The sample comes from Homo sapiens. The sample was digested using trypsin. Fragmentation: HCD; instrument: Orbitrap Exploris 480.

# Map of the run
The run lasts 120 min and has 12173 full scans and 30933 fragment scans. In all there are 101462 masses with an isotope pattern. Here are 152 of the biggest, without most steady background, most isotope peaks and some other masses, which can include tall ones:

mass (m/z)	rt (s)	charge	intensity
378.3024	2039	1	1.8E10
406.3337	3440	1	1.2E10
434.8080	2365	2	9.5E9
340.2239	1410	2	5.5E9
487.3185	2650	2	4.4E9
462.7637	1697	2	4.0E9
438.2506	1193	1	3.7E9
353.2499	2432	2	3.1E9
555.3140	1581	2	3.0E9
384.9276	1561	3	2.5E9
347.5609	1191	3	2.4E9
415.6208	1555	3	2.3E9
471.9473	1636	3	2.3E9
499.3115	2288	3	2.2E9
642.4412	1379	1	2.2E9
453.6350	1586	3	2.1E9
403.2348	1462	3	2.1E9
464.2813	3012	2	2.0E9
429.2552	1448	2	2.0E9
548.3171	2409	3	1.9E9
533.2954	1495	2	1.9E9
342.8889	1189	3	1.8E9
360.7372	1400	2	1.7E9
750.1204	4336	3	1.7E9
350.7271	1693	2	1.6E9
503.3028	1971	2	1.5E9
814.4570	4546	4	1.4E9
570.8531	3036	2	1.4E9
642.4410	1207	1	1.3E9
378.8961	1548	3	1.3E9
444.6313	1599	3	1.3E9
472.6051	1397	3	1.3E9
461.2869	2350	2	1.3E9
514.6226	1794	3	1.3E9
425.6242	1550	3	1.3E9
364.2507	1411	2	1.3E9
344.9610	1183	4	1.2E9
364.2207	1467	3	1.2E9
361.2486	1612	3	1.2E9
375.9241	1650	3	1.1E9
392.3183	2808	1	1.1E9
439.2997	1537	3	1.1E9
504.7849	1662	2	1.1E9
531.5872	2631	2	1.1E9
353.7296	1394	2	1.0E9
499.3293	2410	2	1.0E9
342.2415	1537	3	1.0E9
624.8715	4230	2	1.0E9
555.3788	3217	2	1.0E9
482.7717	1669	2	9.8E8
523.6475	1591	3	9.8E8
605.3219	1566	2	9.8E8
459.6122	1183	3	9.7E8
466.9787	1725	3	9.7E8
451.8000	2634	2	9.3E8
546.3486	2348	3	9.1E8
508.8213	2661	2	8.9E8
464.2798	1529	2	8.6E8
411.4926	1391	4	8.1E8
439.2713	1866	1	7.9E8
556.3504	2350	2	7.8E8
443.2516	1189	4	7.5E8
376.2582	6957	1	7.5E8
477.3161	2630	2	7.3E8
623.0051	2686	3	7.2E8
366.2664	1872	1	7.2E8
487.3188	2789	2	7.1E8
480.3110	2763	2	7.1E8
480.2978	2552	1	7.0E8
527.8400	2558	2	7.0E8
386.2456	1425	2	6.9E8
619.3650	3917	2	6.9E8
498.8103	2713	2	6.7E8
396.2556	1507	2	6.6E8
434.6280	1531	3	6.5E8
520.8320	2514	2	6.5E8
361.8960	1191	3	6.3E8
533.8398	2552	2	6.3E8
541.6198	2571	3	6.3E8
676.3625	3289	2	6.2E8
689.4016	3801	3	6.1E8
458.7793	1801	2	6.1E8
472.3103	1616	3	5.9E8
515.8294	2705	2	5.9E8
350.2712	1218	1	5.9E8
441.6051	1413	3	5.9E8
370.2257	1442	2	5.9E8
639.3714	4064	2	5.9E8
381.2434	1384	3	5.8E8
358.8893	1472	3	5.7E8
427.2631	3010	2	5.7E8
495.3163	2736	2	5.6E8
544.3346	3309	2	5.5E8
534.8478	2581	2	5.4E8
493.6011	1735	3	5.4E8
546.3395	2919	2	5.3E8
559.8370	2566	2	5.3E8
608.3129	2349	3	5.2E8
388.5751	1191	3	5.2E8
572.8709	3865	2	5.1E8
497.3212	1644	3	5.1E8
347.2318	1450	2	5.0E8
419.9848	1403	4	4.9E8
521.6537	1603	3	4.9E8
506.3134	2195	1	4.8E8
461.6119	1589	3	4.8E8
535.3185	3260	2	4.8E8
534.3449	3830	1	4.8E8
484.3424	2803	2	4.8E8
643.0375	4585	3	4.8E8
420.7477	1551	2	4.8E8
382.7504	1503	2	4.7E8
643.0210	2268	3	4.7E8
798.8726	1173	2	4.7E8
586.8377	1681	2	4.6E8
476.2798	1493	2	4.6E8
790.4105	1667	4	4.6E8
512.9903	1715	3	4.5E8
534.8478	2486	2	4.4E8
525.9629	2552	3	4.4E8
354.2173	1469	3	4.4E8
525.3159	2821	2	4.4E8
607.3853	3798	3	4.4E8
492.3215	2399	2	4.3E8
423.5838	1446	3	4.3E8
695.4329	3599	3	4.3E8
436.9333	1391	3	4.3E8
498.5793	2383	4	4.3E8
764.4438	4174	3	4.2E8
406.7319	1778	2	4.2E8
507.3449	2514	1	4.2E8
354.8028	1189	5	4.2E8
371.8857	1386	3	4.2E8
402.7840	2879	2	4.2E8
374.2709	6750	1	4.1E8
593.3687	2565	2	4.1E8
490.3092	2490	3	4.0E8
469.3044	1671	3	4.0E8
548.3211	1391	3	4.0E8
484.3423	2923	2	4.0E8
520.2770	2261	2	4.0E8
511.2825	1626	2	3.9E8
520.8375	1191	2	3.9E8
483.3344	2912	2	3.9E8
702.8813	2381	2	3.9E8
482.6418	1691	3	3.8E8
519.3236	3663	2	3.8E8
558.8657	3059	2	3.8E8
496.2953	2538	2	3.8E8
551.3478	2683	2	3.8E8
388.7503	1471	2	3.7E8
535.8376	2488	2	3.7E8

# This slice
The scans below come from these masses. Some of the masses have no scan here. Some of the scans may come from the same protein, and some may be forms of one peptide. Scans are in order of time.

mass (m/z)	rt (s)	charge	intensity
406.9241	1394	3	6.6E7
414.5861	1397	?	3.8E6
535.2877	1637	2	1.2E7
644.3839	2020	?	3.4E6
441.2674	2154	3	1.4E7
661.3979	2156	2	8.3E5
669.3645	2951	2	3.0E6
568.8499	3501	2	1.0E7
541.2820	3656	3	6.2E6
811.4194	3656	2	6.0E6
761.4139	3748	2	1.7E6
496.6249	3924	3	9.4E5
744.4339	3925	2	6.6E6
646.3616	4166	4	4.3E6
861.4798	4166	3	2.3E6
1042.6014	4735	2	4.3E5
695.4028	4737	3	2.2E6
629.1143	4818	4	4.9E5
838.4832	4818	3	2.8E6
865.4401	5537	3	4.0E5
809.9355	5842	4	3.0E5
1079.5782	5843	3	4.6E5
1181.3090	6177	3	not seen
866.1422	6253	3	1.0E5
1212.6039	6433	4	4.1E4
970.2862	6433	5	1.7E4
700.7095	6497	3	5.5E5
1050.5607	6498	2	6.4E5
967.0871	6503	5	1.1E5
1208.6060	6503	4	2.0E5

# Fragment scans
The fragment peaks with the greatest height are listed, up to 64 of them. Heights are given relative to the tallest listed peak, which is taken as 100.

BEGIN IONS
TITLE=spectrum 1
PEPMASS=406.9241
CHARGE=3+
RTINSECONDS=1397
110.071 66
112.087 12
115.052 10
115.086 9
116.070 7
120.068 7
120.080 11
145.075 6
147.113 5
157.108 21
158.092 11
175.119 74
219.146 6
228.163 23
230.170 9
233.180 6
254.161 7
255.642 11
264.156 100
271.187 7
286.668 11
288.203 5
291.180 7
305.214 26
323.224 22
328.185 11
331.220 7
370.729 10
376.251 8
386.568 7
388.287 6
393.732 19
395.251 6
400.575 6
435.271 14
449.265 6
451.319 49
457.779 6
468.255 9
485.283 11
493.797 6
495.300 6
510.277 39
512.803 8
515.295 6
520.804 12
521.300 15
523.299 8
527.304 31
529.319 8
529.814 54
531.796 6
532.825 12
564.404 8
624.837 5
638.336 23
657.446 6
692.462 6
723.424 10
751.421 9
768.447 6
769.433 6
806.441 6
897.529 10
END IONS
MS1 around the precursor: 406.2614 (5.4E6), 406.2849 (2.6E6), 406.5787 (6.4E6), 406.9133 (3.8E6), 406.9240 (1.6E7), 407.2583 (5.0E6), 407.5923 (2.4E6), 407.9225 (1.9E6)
Ion assignments:
451.319: y1
564.404: y2
692.462: y3
157.108: b2++
527.304: b4
264.156: b4++
328.185: b5++
768.447: b6
395.251: b3-NH3
510.277: b4-NH3
255.642: b4-NH3++
638.336: b5-NH3
751.421: b6-NH3
112.087: imm. R-NH3
305.214: tag ion
Assignment: RRVDQLK(+304.21) (0.85); none of these (0.15)

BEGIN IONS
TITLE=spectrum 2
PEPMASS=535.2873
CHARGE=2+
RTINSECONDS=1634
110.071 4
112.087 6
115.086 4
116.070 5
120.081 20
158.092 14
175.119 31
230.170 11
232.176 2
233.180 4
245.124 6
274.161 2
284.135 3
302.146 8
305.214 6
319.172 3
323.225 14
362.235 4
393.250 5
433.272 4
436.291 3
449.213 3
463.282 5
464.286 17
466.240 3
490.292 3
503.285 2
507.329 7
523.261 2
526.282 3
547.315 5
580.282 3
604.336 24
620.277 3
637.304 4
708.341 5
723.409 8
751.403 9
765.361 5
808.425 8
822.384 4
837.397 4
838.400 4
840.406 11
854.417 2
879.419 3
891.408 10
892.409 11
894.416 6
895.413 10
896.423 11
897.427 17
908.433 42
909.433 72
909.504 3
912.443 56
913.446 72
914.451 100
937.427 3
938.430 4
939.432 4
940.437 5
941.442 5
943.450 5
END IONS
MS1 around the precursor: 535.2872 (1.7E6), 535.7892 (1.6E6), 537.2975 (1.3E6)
Ion assignments:
175.119: y1
319.172: y3
466.240: y4
523.261: y5
580.282: y6
637.304: y7
708.341: y8
362.235: b1
433.272: b2
490.292: b3
547.315: b4
604.336: b5
751.403: b6
808.425: b7
158.092: y1-NH3
245.124: y2-NH3
302.146: y3-NH3
449.213: y4-NH3
620.277: y7-NH3
723.409: a6
526.282: precursor-H2O++
112.087: imm. R-NH3
120.081: imm. F
305.214: tag ion
Assignment: (+304.21)-GAGGGFGSR (0.99)

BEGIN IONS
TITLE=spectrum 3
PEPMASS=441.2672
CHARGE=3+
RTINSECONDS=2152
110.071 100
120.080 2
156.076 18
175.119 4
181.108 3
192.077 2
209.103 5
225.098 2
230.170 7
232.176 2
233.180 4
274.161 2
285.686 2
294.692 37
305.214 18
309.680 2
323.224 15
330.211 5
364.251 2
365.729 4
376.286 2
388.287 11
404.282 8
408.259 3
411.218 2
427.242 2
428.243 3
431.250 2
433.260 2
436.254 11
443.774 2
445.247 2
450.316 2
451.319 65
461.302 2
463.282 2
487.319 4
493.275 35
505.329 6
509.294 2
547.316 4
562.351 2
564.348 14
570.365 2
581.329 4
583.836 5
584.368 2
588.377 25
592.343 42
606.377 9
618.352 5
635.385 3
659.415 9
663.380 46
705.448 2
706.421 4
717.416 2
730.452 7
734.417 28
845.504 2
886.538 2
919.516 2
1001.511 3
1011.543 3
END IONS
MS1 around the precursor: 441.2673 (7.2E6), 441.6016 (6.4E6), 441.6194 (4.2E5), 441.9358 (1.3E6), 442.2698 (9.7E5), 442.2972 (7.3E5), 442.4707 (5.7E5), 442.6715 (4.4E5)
Ion assignments:
451.319: y1
588.377: y2
294.692: y2++
659.415: y3
330.211: y3++
730.452: y4
365.729: y4++
886.538: y6
443.774: y6++
436.254: b1
493.275: b2
592.343: b3
663.380: b4
734.417: b5
570.365: y2-H2O
408.259: a1
564.348: a3
635.385: a4
706.421: a5
181.108: AH-CO internal
209.103: AH internal
110.071: imm. H
305.214: tag ion
Assignment: (+304.21)-MGVAAHK(+304.21) (0.99)

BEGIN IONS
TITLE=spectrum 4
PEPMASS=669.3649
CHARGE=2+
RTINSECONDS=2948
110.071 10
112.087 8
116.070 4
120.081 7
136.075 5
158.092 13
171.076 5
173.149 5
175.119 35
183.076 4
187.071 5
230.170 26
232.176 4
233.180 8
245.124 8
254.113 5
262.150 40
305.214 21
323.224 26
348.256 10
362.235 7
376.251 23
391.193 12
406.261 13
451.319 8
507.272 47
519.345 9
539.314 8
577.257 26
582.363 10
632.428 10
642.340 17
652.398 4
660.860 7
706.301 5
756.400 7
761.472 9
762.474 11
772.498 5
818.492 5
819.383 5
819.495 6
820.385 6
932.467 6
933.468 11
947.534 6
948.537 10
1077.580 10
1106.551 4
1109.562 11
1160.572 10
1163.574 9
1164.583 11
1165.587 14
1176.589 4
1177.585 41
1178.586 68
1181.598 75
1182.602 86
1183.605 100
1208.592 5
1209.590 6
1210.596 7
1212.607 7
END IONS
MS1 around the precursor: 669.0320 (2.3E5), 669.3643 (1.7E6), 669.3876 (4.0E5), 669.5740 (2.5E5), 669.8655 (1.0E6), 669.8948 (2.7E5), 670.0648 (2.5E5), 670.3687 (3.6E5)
Ion assignments:
175.119: y1
262.150: y2
391.193: y3
577.257: y5
706.301: y6
819.383: y7
932.467: y8
406.261: b1
519.345: b2
632.428: b3
761.472: b4
818.492: b5
947.534: b6
158.092: y1-NH3
245.124: y2-NH3
112.087: imm. R-NH3
305.214: tag ion
Assignment: (+304.21)-TLLEGEESR (0.99)

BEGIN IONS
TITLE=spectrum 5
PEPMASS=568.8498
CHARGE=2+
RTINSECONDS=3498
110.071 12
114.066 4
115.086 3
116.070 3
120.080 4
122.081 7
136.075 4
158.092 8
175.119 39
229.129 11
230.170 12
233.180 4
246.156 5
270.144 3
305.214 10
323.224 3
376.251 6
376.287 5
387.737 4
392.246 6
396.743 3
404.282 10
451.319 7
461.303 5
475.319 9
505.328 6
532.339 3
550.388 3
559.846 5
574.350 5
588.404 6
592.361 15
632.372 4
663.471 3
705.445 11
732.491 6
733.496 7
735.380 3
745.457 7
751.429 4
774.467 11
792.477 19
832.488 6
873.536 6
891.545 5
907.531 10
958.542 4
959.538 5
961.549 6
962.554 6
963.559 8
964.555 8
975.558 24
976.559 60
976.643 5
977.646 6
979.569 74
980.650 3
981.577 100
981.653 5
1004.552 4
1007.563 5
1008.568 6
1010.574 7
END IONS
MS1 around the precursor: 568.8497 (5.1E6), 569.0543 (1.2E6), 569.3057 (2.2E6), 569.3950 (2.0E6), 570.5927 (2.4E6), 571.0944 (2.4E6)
Ion assignments:
175.119: y1
246.156: y2
632.372: y6
745.457: y7
392.246: b1
505.328: b2
592.361: b3
705.445: b4
792.477: b5
891.545: b6
158.092: y1-NH3
229.129: y2-NH3
574.350: b3-H2O
774.467: b5-H2O
873.536: b6-H2O
559.846: precursor-H2O++
305.214: tag ion
Assignment: (+304.21)-SISISVAR (0.99)

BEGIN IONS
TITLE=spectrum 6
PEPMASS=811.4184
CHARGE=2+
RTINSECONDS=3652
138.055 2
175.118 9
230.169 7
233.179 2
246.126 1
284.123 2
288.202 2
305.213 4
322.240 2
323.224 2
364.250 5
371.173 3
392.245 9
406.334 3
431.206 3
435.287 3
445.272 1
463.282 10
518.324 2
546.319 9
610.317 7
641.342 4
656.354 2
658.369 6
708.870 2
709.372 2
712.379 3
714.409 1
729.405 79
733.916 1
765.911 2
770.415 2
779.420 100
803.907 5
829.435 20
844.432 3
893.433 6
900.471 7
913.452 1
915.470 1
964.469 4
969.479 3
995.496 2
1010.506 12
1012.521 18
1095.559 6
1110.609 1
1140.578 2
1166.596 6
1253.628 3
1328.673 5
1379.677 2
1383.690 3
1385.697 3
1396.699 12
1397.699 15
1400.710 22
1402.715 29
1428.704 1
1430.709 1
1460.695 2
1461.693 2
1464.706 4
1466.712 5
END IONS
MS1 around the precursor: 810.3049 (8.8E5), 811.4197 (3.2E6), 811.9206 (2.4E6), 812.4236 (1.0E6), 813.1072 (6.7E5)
Ion assignments:
175.118: y1
288.202: y2
658.369: y5
729.405: y6
844.432: y7
915.470: y8
1012.521: y9
392.245: b1
463.282: b2
610.317: b3
893.433: b6
964.469: b7
431.206: y3-NH3
641.342: y5-NH3
712.379: y6-NH3
995.496: y9-NH3
1095.559: y10-CH4SO
1166.596: y11-CH4SO
445.272: b2-H2O
546.319: b3-CH4SO
714.409: b5-CH4SO
829.435: b6-CH4SO
900.471: b7-CH4SO
1110.609: b9-CH4SO
364.250: a1
435.287: a2
779.420: precursor-CH4SO++
284.123: PAD internal
371.173: PLC(+57.02) internal
305.213: tag ion
Assignment: (+304.21)-SAM(+15.99)PADAPLC(+57.02)LR (0.99)

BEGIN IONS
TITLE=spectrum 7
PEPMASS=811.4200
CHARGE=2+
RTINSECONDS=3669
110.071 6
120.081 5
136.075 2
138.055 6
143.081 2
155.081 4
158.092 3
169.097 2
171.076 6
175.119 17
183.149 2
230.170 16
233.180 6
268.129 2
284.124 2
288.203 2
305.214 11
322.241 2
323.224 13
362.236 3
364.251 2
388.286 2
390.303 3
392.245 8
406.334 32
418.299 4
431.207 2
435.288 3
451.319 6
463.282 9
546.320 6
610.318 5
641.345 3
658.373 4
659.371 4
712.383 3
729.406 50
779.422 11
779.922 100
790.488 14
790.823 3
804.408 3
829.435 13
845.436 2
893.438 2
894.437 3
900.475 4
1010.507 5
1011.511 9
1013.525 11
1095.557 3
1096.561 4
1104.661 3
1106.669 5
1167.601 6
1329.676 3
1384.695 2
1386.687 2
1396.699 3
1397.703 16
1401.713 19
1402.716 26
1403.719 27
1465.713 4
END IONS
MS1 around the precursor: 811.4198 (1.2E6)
The same precursor as scan 6 and at about the same time. The peaks in common include scan 6's b1, b2, b3, b6, y1, y2, y5 and y6.
Ion assignments:
175.119: y1
288.203: y2
658.373: y5
729.406: y6
392.245: b1
463.282: b2
610.318: b3
893.438: b6
158.092: y1-NH3
431.207: y3-NH3
641.345: y5-NH3
712.383: y6-NH3
1095.557: y10-CH4SO
546.320: b3-CH4SO
829.435: b6-CH4SO
900.475: b7-CH4SO
364.251: a1
435.288: a2
779.422: precursor-CH4SO++
284.124: PAD internal
305.214: tag ion
Assignment: (+304.21)-SAM(+15.99)PADAPLC(+57.02)LR (0.99)

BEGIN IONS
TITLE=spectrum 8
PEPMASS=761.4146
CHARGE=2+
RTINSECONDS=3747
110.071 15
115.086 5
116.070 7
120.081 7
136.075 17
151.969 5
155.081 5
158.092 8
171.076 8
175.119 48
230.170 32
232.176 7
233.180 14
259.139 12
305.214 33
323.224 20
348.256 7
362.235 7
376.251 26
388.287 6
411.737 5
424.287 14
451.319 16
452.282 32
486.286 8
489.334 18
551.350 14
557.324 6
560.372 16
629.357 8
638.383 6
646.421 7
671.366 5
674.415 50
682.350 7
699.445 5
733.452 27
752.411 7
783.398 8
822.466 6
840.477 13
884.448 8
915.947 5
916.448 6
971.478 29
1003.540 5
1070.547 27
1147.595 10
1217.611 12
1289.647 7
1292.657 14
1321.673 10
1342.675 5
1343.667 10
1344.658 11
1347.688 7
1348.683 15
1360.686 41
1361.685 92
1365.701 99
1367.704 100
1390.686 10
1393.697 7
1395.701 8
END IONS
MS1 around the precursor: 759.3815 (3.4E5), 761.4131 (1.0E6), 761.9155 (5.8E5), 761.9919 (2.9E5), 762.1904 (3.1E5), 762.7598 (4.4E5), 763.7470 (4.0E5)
Ion assignments:
175.119: y1
682.350: y6
783.398: y7
884.448: y8
971.478: y9
1070.547: y10
452.282: b1
551.350: b2
638.383: b3
840.477: b5
1003.540: b6
1147.595: b8
158.092: y1-NH3
259.139: y2-NH3
822.466: b5-H2O
424.287: a1
752.411: precursor-H2O++
120.081: imm. F
136.075: imm. Y
305.214: tag ion
Assignment: (+304.21)-FVSTTYSGVTR (0.99)

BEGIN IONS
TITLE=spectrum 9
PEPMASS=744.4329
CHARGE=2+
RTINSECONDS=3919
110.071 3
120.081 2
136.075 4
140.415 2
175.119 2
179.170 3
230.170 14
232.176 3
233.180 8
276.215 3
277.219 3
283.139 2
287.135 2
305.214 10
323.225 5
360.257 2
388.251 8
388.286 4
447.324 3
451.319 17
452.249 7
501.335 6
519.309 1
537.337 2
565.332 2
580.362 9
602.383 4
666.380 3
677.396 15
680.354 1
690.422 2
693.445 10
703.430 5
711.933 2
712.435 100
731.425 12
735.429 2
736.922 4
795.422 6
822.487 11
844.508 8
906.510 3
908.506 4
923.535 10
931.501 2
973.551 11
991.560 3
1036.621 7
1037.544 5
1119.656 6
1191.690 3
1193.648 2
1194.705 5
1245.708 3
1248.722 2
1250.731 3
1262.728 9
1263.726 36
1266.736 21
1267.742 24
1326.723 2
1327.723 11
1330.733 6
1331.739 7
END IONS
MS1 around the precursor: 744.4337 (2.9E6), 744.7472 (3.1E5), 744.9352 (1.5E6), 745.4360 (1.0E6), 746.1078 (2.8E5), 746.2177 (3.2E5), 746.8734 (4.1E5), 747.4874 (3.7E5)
Ion assignments:
451.319: y1
580.362: y2
693.445: y3
822.487: y4
923.535: y5
1036.621: y6
452.249: b1
565.332: b2
666.380: b3
795.422: b4
908.506: b5
1037.544: b6
906.510: y5-NH3
501.335: b2-CH4SO
602.383: b3-CH4SO
731.425: b4-CH4SO
844.508: b5-CH4SO
973.551: b6-CH4SO
537.337: a2
712.435: precursor-CH4SO++
735.429: precursor-H2O++
305.214: tag ion
Assignment: (+304.21)-M(+15.99)LTELEK(+304.21) (0.99)

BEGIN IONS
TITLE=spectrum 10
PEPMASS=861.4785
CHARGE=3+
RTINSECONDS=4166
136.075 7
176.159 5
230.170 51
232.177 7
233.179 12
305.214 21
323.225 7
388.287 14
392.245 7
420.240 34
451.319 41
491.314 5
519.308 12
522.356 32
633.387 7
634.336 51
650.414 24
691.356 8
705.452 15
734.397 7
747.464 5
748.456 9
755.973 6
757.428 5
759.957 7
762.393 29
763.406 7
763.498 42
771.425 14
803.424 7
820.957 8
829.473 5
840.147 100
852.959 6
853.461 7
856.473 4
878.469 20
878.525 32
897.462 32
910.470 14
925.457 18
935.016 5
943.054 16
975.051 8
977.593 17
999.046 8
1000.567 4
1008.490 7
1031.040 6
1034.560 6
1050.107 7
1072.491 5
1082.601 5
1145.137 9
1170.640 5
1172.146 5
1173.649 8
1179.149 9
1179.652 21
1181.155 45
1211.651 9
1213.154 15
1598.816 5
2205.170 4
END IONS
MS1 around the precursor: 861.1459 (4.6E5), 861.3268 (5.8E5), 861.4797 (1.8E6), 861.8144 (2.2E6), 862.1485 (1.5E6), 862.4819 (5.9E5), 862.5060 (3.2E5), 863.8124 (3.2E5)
Ion assignments:
451.319: y1
522.356: y2
650.414: y3
763.498: y4
878.525: y5
977.593: y6
705.452: y7++
755.973: y8++
975.051: y12++
420.240: b1
519.308: b2
634.336: b3
691.356: b4
762.393: b5
925.457: b6
1072.491: b7
803.424: b9++
852.959: b10++
910.470: b11++
1031.040: b13++
633.387: y3-NH3
747.464: y8-NH3++
943.054: y12-CH4SO++
1008.490: b7-CH4SO
392.245: a1
491.314: a2
734.397: a5
897.462: a6
840.147: precursor-CH4SO+++
136.075: imm. Y
305.214: tag ion
853.461: b10++ iso1
Assignment: (+304.21)-DVDGAYM(+15.99)TK(+304.21)VDLQAK(+304.21) (0.99)

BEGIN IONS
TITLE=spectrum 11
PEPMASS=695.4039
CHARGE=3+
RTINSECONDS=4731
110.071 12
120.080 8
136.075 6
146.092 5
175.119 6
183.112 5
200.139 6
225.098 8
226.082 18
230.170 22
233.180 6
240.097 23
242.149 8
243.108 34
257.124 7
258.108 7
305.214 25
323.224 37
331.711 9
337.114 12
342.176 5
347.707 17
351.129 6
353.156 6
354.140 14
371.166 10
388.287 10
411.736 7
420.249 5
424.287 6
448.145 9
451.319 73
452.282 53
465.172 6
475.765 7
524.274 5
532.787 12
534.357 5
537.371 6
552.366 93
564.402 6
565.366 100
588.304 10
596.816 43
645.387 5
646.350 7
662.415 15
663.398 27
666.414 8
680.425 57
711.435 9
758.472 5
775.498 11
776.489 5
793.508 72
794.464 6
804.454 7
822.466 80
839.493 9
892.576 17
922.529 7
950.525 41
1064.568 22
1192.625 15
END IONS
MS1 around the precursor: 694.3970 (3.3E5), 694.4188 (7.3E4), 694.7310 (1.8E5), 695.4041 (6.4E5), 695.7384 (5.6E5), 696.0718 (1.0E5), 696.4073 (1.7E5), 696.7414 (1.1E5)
Ion assignments:
451.319: y1
552.366: y2
680.425: y3
793.508: y4
892.576: y5
452.282: b1
565.366: b2
822.466: b4
950.525: b5
1064.568: b6
1192.625: b7
534.357: y2-H2O
662.415: y3-H2O
663.398: y3-NH3
331.711: y3-H2O++
775.498: y4-H2O
776.489: y4-NH3
804.454: b4-H2O
424.287: a1
537.371: a2
666.414: a3
922.529: a5
240.097: EQ-H2O internal
242.149: LQ internal
243.108: QN internal
257.124: QQ internal
258.108: EQ internal
342.176: NQV internal
371.166: QQN internal
120.080: imm. F
305.214: tag ion
Assignment: (+304.21)-FLEQQNQVLQTK(+304.21) (0.99)

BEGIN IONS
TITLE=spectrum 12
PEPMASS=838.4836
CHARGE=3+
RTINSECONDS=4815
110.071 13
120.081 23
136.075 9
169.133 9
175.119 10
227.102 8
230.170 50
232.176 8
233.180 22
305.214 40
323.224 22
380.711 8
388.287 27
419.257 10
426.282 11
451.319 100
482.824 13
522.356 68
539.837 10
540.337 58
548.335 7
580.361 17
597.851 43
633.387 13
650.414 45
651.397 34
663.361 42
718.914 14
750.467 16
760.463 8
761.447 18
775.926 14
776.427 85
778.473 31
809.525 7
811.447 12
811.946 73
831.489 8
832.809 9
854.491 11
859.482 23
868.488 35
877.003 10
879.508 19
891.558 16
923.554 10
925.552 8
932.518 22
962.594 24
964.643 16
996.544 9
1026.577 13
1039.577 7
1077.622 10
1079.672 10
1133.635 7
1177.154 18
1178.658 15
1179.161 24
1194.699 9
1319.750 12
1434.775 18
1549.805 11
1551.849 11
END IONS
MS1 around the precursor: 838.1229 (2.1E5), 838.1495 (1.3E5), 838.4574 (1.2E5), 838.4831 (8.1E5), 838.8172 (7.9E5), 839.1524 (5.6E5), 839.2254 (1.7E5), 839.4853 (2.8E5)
Ion assignments:
451.319: y1
522.356: y2
650.414: y3
778.473: y4
891.558: y5
962.594: y6
1077.622: y7
1319.750: y9
1434.775: y10
1549.805: y11
419.257: b1
426.282: b2++
964.643: b3
482.824: b3++
1079.672: b4
540.337: b4++
1194.699: b5
597.851: b5++
718.914: b7++
1551.849: b8
776.427: b8++
811.946: b9++
868.488: b10++
932.518: b11++
996.544: b12++
633.387: y3-NH3
760.463: y4-H2O
761.447: y4-NH3
1039.577: y13-NH3++
859.482: b10-H2O++
832.809: precursor-NH3+++
305.214: tag ion
Assignment: (+304.21)-NK(+304.21)LN(+0.98)DLEDALQQAK(+304.21) (0.99)

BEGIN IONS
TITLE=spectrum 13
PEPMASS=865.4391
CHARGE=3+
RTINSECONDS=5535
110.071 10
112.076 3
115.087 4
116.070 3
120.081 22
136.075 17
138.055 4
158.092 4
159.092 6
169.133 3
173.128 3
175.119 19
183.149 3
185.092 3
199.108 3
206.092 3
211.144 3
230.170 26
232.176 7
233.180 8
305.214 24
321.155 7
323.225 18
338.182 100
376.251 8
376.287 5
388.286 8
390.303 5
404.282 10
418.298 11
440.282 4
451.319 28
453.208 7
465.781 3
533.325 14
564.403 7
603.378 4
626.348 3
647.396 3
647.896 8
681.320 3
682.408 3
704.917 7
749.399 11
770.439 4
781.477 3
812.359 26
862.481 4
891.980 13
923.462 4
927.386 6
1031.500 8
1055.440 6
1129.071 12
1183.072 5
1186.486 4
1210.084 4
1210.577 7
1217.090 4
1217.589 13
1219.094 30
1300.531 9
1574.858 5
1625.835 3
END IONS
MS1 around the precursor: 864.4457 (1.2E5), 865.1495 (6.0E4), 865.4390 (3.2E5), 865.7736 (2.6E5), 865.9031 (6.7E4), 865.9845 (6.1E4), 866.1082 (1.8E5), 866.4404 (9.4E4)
Ion assignments:
175.119: y1
338.182: y2
453.208: y3
681.320: y5
812.359: y6
927.386: y7
1055.440: y8
1186.486: y9
1300.531: y10
923.462: y12++
1031.500: y14++
418.298: b1
533.325: b2
749.399: b4
862.481: b5
647.896: b6++
704.917: b7++
770.439: b8++
891.980: b10++
1129.071: b14++
158.092: y1-NH3
321.155: y2-NH3
390.303: a1
136.075: imm. Y
305.214: tag ion
Assignment: (+304.21)-LDSELK(+304.21)NMQDMVEDYR (0.99)

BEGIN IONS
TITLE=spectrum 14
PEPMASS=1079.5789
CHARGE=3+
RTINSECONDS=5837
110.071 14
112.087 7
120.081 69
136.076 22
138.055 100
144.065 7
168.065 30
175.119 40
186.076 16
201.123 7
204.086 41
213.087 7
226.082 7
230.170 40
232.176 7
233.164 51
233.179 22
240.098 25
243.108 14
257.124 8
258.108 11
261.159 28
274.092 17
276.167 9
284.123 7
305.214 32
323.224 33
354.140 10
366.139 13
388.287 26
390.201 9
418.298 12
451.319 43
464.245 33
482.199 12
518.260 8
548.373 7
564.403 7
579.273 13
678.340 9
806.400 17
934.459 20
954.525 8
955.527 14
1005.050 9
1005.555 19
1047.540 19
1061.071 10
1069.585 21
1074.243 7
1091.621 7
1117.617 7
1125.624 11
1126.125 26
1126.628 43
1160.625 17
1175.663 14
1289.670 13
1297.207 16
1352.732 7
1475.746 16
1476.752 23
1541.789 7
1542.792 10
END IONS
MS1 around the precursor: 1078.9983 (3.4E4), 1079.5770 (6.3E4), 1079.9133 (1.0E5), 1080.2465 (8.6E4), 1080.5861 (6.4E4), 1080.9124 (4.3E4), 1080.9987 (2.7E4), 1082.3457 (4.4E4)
Ion assignments:
175.119: y1
276.167: y2
464.245: y4
579.273: y5
678.340: y6
806.400: y7
934.459: y8
1047.540: y9
1160.625: y10
1289.670: y11
1475.746: y12
954.525: y13++
1005.050: y14++
1125.624: y16++
261.159: b2
390.201: b3
518.260: b4
233.164: a2
112.087: imm. R-NH3
120.081: imm. F
305.214: tag ion
1005.555: y14++ iso1
1126.125: y16++ iso1
1126.628: y16++ iso2
1476.752: y12 iso1
Assignment: FLEQQNQVLQTK(+304.21)WELLQQVDTSTR (0.99)

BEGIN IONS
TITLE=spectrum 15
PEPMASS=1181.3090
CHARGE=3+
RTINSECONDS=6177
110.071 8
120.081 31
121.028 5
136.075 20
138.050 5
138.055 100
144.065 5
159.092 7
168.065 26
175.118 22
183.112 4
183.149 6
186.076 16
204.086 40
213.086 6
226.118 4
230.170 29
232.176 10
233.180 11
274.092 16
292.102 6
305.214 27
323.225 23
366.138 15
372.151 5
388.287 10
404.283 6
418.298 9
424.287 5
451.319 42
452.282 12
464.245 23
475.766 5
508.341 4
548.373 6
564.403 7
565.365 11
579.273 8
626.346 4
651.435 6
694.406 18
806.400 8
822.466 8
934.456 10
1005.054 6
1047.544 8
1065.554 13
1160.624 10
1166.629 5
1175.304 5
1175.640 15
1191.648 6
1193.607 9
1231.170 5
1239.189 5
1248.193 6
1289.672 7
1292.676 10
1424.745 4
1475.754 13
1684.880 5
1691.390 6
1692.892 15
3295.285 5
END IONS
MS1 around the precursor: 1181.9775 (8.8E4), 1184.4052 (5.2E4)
Compared with scan 14, the neutral mass is about 305.19 Da heavier. Shared peaks include that scan's y5, y7, y8, y9, y10, y11, y12 and y14++.
Ion assignments:
175.118: y1
464.245: y4
579.273: y5
806.400: y7
934.456: y8
1047.544: y9
1160.624: y10
1289.672: y11
1475.754: y12
1005.054: y14++
1239.189: y18++
1424.745: y21++
452.282: b1
565.365: b2
694.406: b3
822.466: b4
1065.554: b6
1193.607: b7
1292.676: b8
1191.648: b14++
1248.193: b15++
1166.629: y17-NH3++
424.287: a1
1175.304: precursor-H2O+++
1175.640: precursor-NH3+++
372.151: QQN(+0.98) internal
120.081: imm. F
159.092: imm. W
305.214: tag ion
Assignment: (+304.21)-FLEQQN(+0.98)QVLQTK(+304.21)WELLQQVDTSTR (0.98)

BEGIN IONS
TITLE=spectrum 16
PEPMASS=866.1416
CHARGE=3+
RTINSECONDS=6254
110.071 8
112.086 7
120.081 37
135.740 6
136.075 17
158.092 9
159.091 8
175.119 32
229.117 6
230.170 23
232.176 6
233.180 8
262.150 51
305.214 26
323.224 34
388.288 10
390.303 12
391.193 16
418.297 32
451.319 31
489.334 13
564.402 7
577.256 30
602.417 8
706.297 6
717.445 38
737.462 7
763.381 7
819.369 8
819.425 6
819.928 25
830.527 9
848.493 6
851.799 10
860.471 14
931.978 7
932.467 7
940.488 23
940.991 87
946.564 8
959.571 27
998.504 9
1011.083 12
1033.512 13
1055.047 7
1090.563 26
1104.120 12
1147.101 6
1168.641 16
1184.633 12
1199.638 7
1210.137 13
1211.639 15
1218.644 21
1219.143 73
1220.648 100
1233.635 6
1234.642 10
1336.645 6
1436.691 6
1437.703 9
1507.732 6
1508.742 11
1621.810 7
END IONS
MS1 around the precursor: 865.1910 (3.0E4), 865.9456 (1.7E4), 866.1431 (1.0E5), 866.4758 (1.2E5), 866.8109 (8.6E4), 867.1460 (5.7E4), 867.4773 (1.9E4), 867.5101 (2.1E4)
Relative to scan 4, this peptide measures about 1258.69 Da heavier. Shared peaks include scan 4's y1, y2, y3, y5, y6 and y8.
Ion assignments:
175.119: y1
262.150: y2
391.193: y3
577.256: y5
706.297: y6
932.467: y8
1033.512: y9
819.425: y14++
940.488: y16++
418.297: b1
489.334: b2
602.417: b3
717.445: b4
830.527: b5
959.571: b6
158.092: y1-NH3
1436.691: y12-NH3
1507.732: y13-NH3
931.978: y16-NH3++
390.303: a1
860.471: precursor-NH3+++
112.086: imm. R-NH3
136.075: imm. Y
305.214: tag ion
1437.703: y12-NH3 iso1
Assignment: (+304.21)-LALDLEIATYRTLLEGEESR (0.99)

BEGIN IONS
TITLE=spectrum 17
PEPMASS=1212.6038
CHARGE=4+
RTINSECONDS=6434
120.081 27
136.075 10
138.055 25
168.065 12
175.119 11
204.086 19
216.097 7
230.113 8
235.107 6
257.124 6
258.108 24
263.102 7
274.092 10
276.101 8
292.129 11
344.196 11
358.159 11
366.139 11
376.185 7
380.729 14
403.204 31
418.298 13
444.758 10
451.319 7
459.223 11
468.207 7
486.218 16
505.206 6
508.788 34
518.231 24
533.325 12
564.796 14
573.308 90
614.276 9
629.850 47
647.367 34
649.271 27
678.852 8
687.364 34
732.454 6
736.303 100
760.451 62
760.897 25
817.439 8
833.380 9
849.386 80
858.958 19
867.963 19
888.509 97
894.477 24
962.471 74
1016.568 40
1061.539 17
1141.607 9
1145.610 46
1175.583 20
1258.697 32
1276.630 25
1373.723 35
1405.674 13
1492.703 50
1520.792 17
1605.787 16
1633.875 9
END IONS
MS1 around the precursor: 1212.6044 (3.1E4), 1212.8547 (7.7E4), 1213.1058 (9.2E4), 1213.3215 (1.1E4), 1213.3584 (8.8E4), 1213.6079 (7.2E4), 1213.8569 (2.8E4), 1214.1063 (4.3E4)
Ion assignments:
175.119: y1
403.204: y3
518.231: y4
649.271: y5
736.303: y6
849.386: y7
962.471: y8
1061.539: y9
1175.583: y10
1276.630: y11
1405.674: y12
1492.703: y13
1605.787: y14
418.298: b1
533.325: b2
647.367: b3
760.451: b4
888.509: b5
1016.568: b6
1145.610: b7
1258.697: b8
1373.723: b9
1520.792: b10
1633.875: b11
732.454: a4
216.097: SQ internal
230.113: QT internal
235.107: DF-CO internal
257.124: QQ internal
258.108: QE internal
263.102: DF internal
276.101: QM(+15.99) internal
292.129: YQ internal
358.159: EID internal
376.185: IDF internal
486.218: QEID internal
505.206: QM(+15.99)QT internal
120.081: imm. F
136.075: imm. Y
Assignment: (+304.21)-LDNLQQEIDFLTALYQAELSQM(+15.99)QTQISETNVILSMDNNR (0.99)

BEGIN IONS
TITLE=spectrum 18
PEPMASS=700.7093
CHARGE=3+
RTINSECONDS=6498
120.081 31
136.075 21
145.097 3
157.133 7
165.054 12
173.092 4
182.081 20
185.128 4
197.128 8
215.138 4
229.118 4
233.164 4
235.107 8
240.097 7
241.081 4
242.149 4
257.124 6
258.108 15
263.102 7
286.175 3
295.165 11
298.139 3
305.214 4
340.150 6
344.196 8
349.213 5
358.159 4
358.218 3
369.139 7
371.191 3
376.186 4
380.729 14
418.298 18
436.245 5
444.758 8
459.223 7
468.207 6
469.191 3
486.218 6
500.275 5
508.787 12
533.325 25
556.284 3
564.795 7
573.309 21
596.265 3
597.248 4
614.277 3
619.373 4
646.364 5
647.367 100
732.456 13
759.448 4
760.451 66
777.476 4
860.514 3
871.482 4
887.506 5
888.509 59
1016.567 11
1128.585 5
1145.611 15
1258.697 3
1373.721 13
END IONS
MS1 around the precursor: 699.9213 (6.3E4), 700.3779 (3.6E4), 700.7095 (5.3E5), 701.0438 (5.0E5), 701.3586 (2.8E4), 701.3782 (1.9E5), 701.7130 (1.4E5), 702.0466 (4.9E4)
Compared with scan 17, this peptide measures about 2747.28 Da lighter. The peaks in common include scan 17's b2, b3, b4, b5, b6, b7, b8 and b9.
Ion assignments:
182.081: y1
295.165: y2
418.298: b1
533.325: b2
647.367: b3
760.451: b4
888.509: b5
1016.567: b6
1145.611: b7
1258.697: b8
1373.721: b9
871.482: b5-NH3
1128.585: b7-NH3
619.373: a3
732.456: a4
860.514: a5
145.097: TA-CO internal
157.133: AL-CO internal
173.092: TA internal
185.128: AL internal
197.128: LT-H2O internal
215.138: LT internal
229.118: ID internal
235.107: DF-CO internal
240.097: QE-H2O internal
242.149: LQ internal
257.124: QQ internal
258.108: QE internal
263.102: DF internal
286.175: LTA internal
340.150: EID-H2O internal
358.159: EID internal
371.191: QEI internal
376.186: IDF internal
486.218: QEID internal
120.081: imm. F
136.075: imm. Y
305.214: tag ion
Assignment: (+304.21)-LDNLQQEIDFLTALY (0.99)

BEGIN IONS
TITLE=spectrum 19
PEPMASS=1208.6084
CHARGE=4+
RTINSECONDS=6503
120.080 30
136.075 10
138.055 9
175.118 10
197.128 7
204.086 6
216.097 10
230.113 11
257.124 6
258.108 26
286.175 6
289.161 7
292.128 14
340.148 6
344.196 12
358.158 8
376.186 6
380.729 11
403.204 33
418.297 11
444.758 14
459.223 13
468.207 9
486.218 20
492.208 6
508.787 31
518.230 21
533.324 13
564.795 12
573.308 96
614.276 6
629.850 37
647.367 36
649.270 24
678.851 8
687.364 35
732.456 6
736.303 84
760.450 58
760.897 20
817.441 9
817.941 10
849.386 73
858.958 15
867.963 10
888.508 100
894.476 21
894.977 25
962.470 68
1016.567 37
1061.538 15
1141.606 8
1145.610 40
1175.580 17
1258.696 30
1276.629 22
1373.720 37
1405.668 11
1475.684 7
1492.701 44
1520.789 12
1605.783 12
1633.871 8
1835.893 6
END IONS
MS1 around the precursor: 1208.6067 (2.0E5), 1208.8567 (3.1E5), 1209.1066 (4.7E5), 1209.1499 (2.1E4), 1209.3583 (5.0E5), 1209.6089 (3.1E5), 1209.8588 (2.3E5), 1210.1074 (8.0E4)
Against scan 17, this peptide measures about 15.98 Da lighter. Recurring here: scan 17's y7, y8, y9, y10, y11, y12, y13 and y14.
Ion assignments:
175.118: y1
289.161: y2
403.204: y3
518.230: y4
649.270: y5
736.303: y6
849.386: y7
962.470: y8
1061.538: y9
1175.580: y10
1276.629: y11
1405.668: y12
1492.701: y13
1605.783: y14
418.297: b1
533.324: b2
647.367: b3
760.450: b4
888.508: b5
1016.567: b6
1145.610: b7
1258.696: b8
1373.720: b9
1520.789: b10
1633.871: b11
1475.684: y13-NH3
732.456: a4
216.097: SQ internal
230.113: QT internal
257.124: QQ internal
258.108: QE internal
286.175: LTA internal
292.128: YQ internal
340.148: EID-H2O internal
358.158: EID internal
376.186: IDF internal
486.218: QEID internal
492.208: YQAE internal
120.080: imm. F
136.075: imm. Y
Assignment: (+304.21)-LDNLQQEIDFLTALYQAELSQMQTQISETNVILSMDNNR (0.99)

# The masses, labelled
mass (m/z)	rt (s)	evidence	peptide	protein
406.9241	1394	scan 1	RRVDQLK(+304.21)	KRT1 (or a close relative), a contaminant
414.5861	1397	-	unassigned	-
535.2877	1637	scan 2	(+304.21)-GAGGGFGSR	KRT1 (or a close relative), a contaminant
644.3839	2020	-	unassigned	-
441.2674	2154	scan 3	(+304.21)-MGVAAHK(+304.21)	S100A8
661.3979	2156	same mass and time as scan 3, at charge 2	(+304.21)-MGVAAHK(+304.21)	S100A8
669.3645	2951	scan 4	(+304.21)-TLLEGEESR	KRT1 (or a close relative), a contaminant
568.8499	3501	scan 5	(+304.21)-SISISVAR	KRT1 (or a close relative), a contaminant
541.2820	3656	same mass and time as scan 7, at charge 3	(+304.21)-SAM(+15.99)PADAPLC(+57.02)LR	FMOD
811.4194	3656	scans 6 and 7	(+304.21)-SAM(+15.99)PADAPLC(+57.02)LR	FMOD
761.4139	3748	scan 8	(+304.21)-FVSTTYSGVTR	KRT1 (or a close relative), a contaminant
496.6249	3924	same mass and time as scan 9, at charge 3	(+304.21)-M(+15.99)LTELEK(+304.21)	S100A8
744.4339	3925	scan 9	(+304.21)-M(+15.99)LTELEK(+304.21)	S100A8
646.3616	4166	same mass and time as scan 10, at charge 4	(+304.21)-DVDGAYM(+15.99)TK(+304.21)VDLQAK(+304.21)	KRT1 (or a close relative), a contaminant
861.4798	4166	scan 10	(+304.21)-DVDGAYM(+15.99)TK(+304.21)VDLQAK(+304.21)	KRT1 (or a close relative), a contaminant
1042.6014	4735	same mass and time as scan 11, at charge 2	(+304.21)-FLEQQNQVLQTK(+304.21)	KRT1 (or a close relative), a contaminant
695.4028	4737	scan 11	(+304.21)-FLEQQNQVLQTK(+304.21)	KRT1 (or a close relative), a contaminant
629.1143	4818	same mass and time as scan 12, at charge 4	(+304.21)-NK(+304.21)LN(+0.98)DLEDALQQAK(+304.21)	KRT1 (or a close relative), a contaminant
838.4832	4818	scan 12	(+304.21)-NK(+304.21)LN(+0.98)DLEDALQQAK(+304.21)	KRT1 (or a close relative), a contaminant
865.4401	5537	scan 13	(+304.21)-LDSELK(+304.21)NMQDMVEDYR	KRT1 (or a close relative), a contaminant
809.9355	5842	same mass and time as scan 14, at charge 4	FLEQQNQVLQTK(+304.21)WELLQQVDTSTR	KRT1 (or a close relative), a contaminant
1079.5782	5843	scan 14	FLEQQNQVLQTK(+304.21)WELLQQVDTSTR	KRT1 (or a close relative), a contaminant
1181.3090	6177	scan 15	(+304.21)-FLEQQN(+0.98)QVLQTK(+304.21)WELLQQVDTSTR	KRT1 (or a close relative), a contaminant
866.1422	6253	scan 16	(+304.21)-LALDLEIATYRTLLEGEESR	KRT1 (or a close relative), a contaminant
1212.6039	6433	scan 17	(+304.21)-LDNLQQEIDFLTALYQAELSQM(+15.99)QTQISETNVILSMDNNR	KRT1 (or a close relative), a contaminant
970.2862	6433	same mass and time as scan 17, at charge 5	(+304.21)-LDNLQQEIDFLTALYQAELSQM(+15.99)QTQISETNVILSMDNNR	KRT1 (or a close relative), a contaminant
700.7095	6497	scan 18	(+304.21)-LDNLQQEIDFLTALY	KRT1 (or a close relative), a contaminant
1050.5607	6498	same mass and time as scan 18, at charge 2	(+304.21)-LDNLQQEIDFLTALY	KRT1 (or a close relative), a contaminant
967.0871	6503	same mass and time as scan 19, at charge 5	(+304.21)-LDNLQQEIDFLTALYQAELSQMQTQISETNVILSMDNNR	KRT1 (or a close relative), a contaminant
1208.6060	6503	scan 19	(+304.21)-LDNLQQEIDFLTALYQAELSQMQTQISETNVILSMDNNR	KRT1 (or a close relative), a contaminant

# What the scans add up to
- Scans 1, 2, 4, 5, 8, 10, 11, 12, 13, 14, 15, 16, 17, 18 and 19: 13 peptides of Keratin, type II cytoskeletal 1 (KRT1, P04264), a common contaminant. These scans cover residues 57-65, 75-82, 200-223, 240-246, 252-267, 290-343, 442-455, 473-492 and 634-644 of its 644 residues. 1 of the peptides could also come from a close relative.
- Scans 3 and 9: 2 peptides of Protein S100-A8 (S100A8, P05109). These scans cover residues 1-7 and 78-84 of its 93 residues.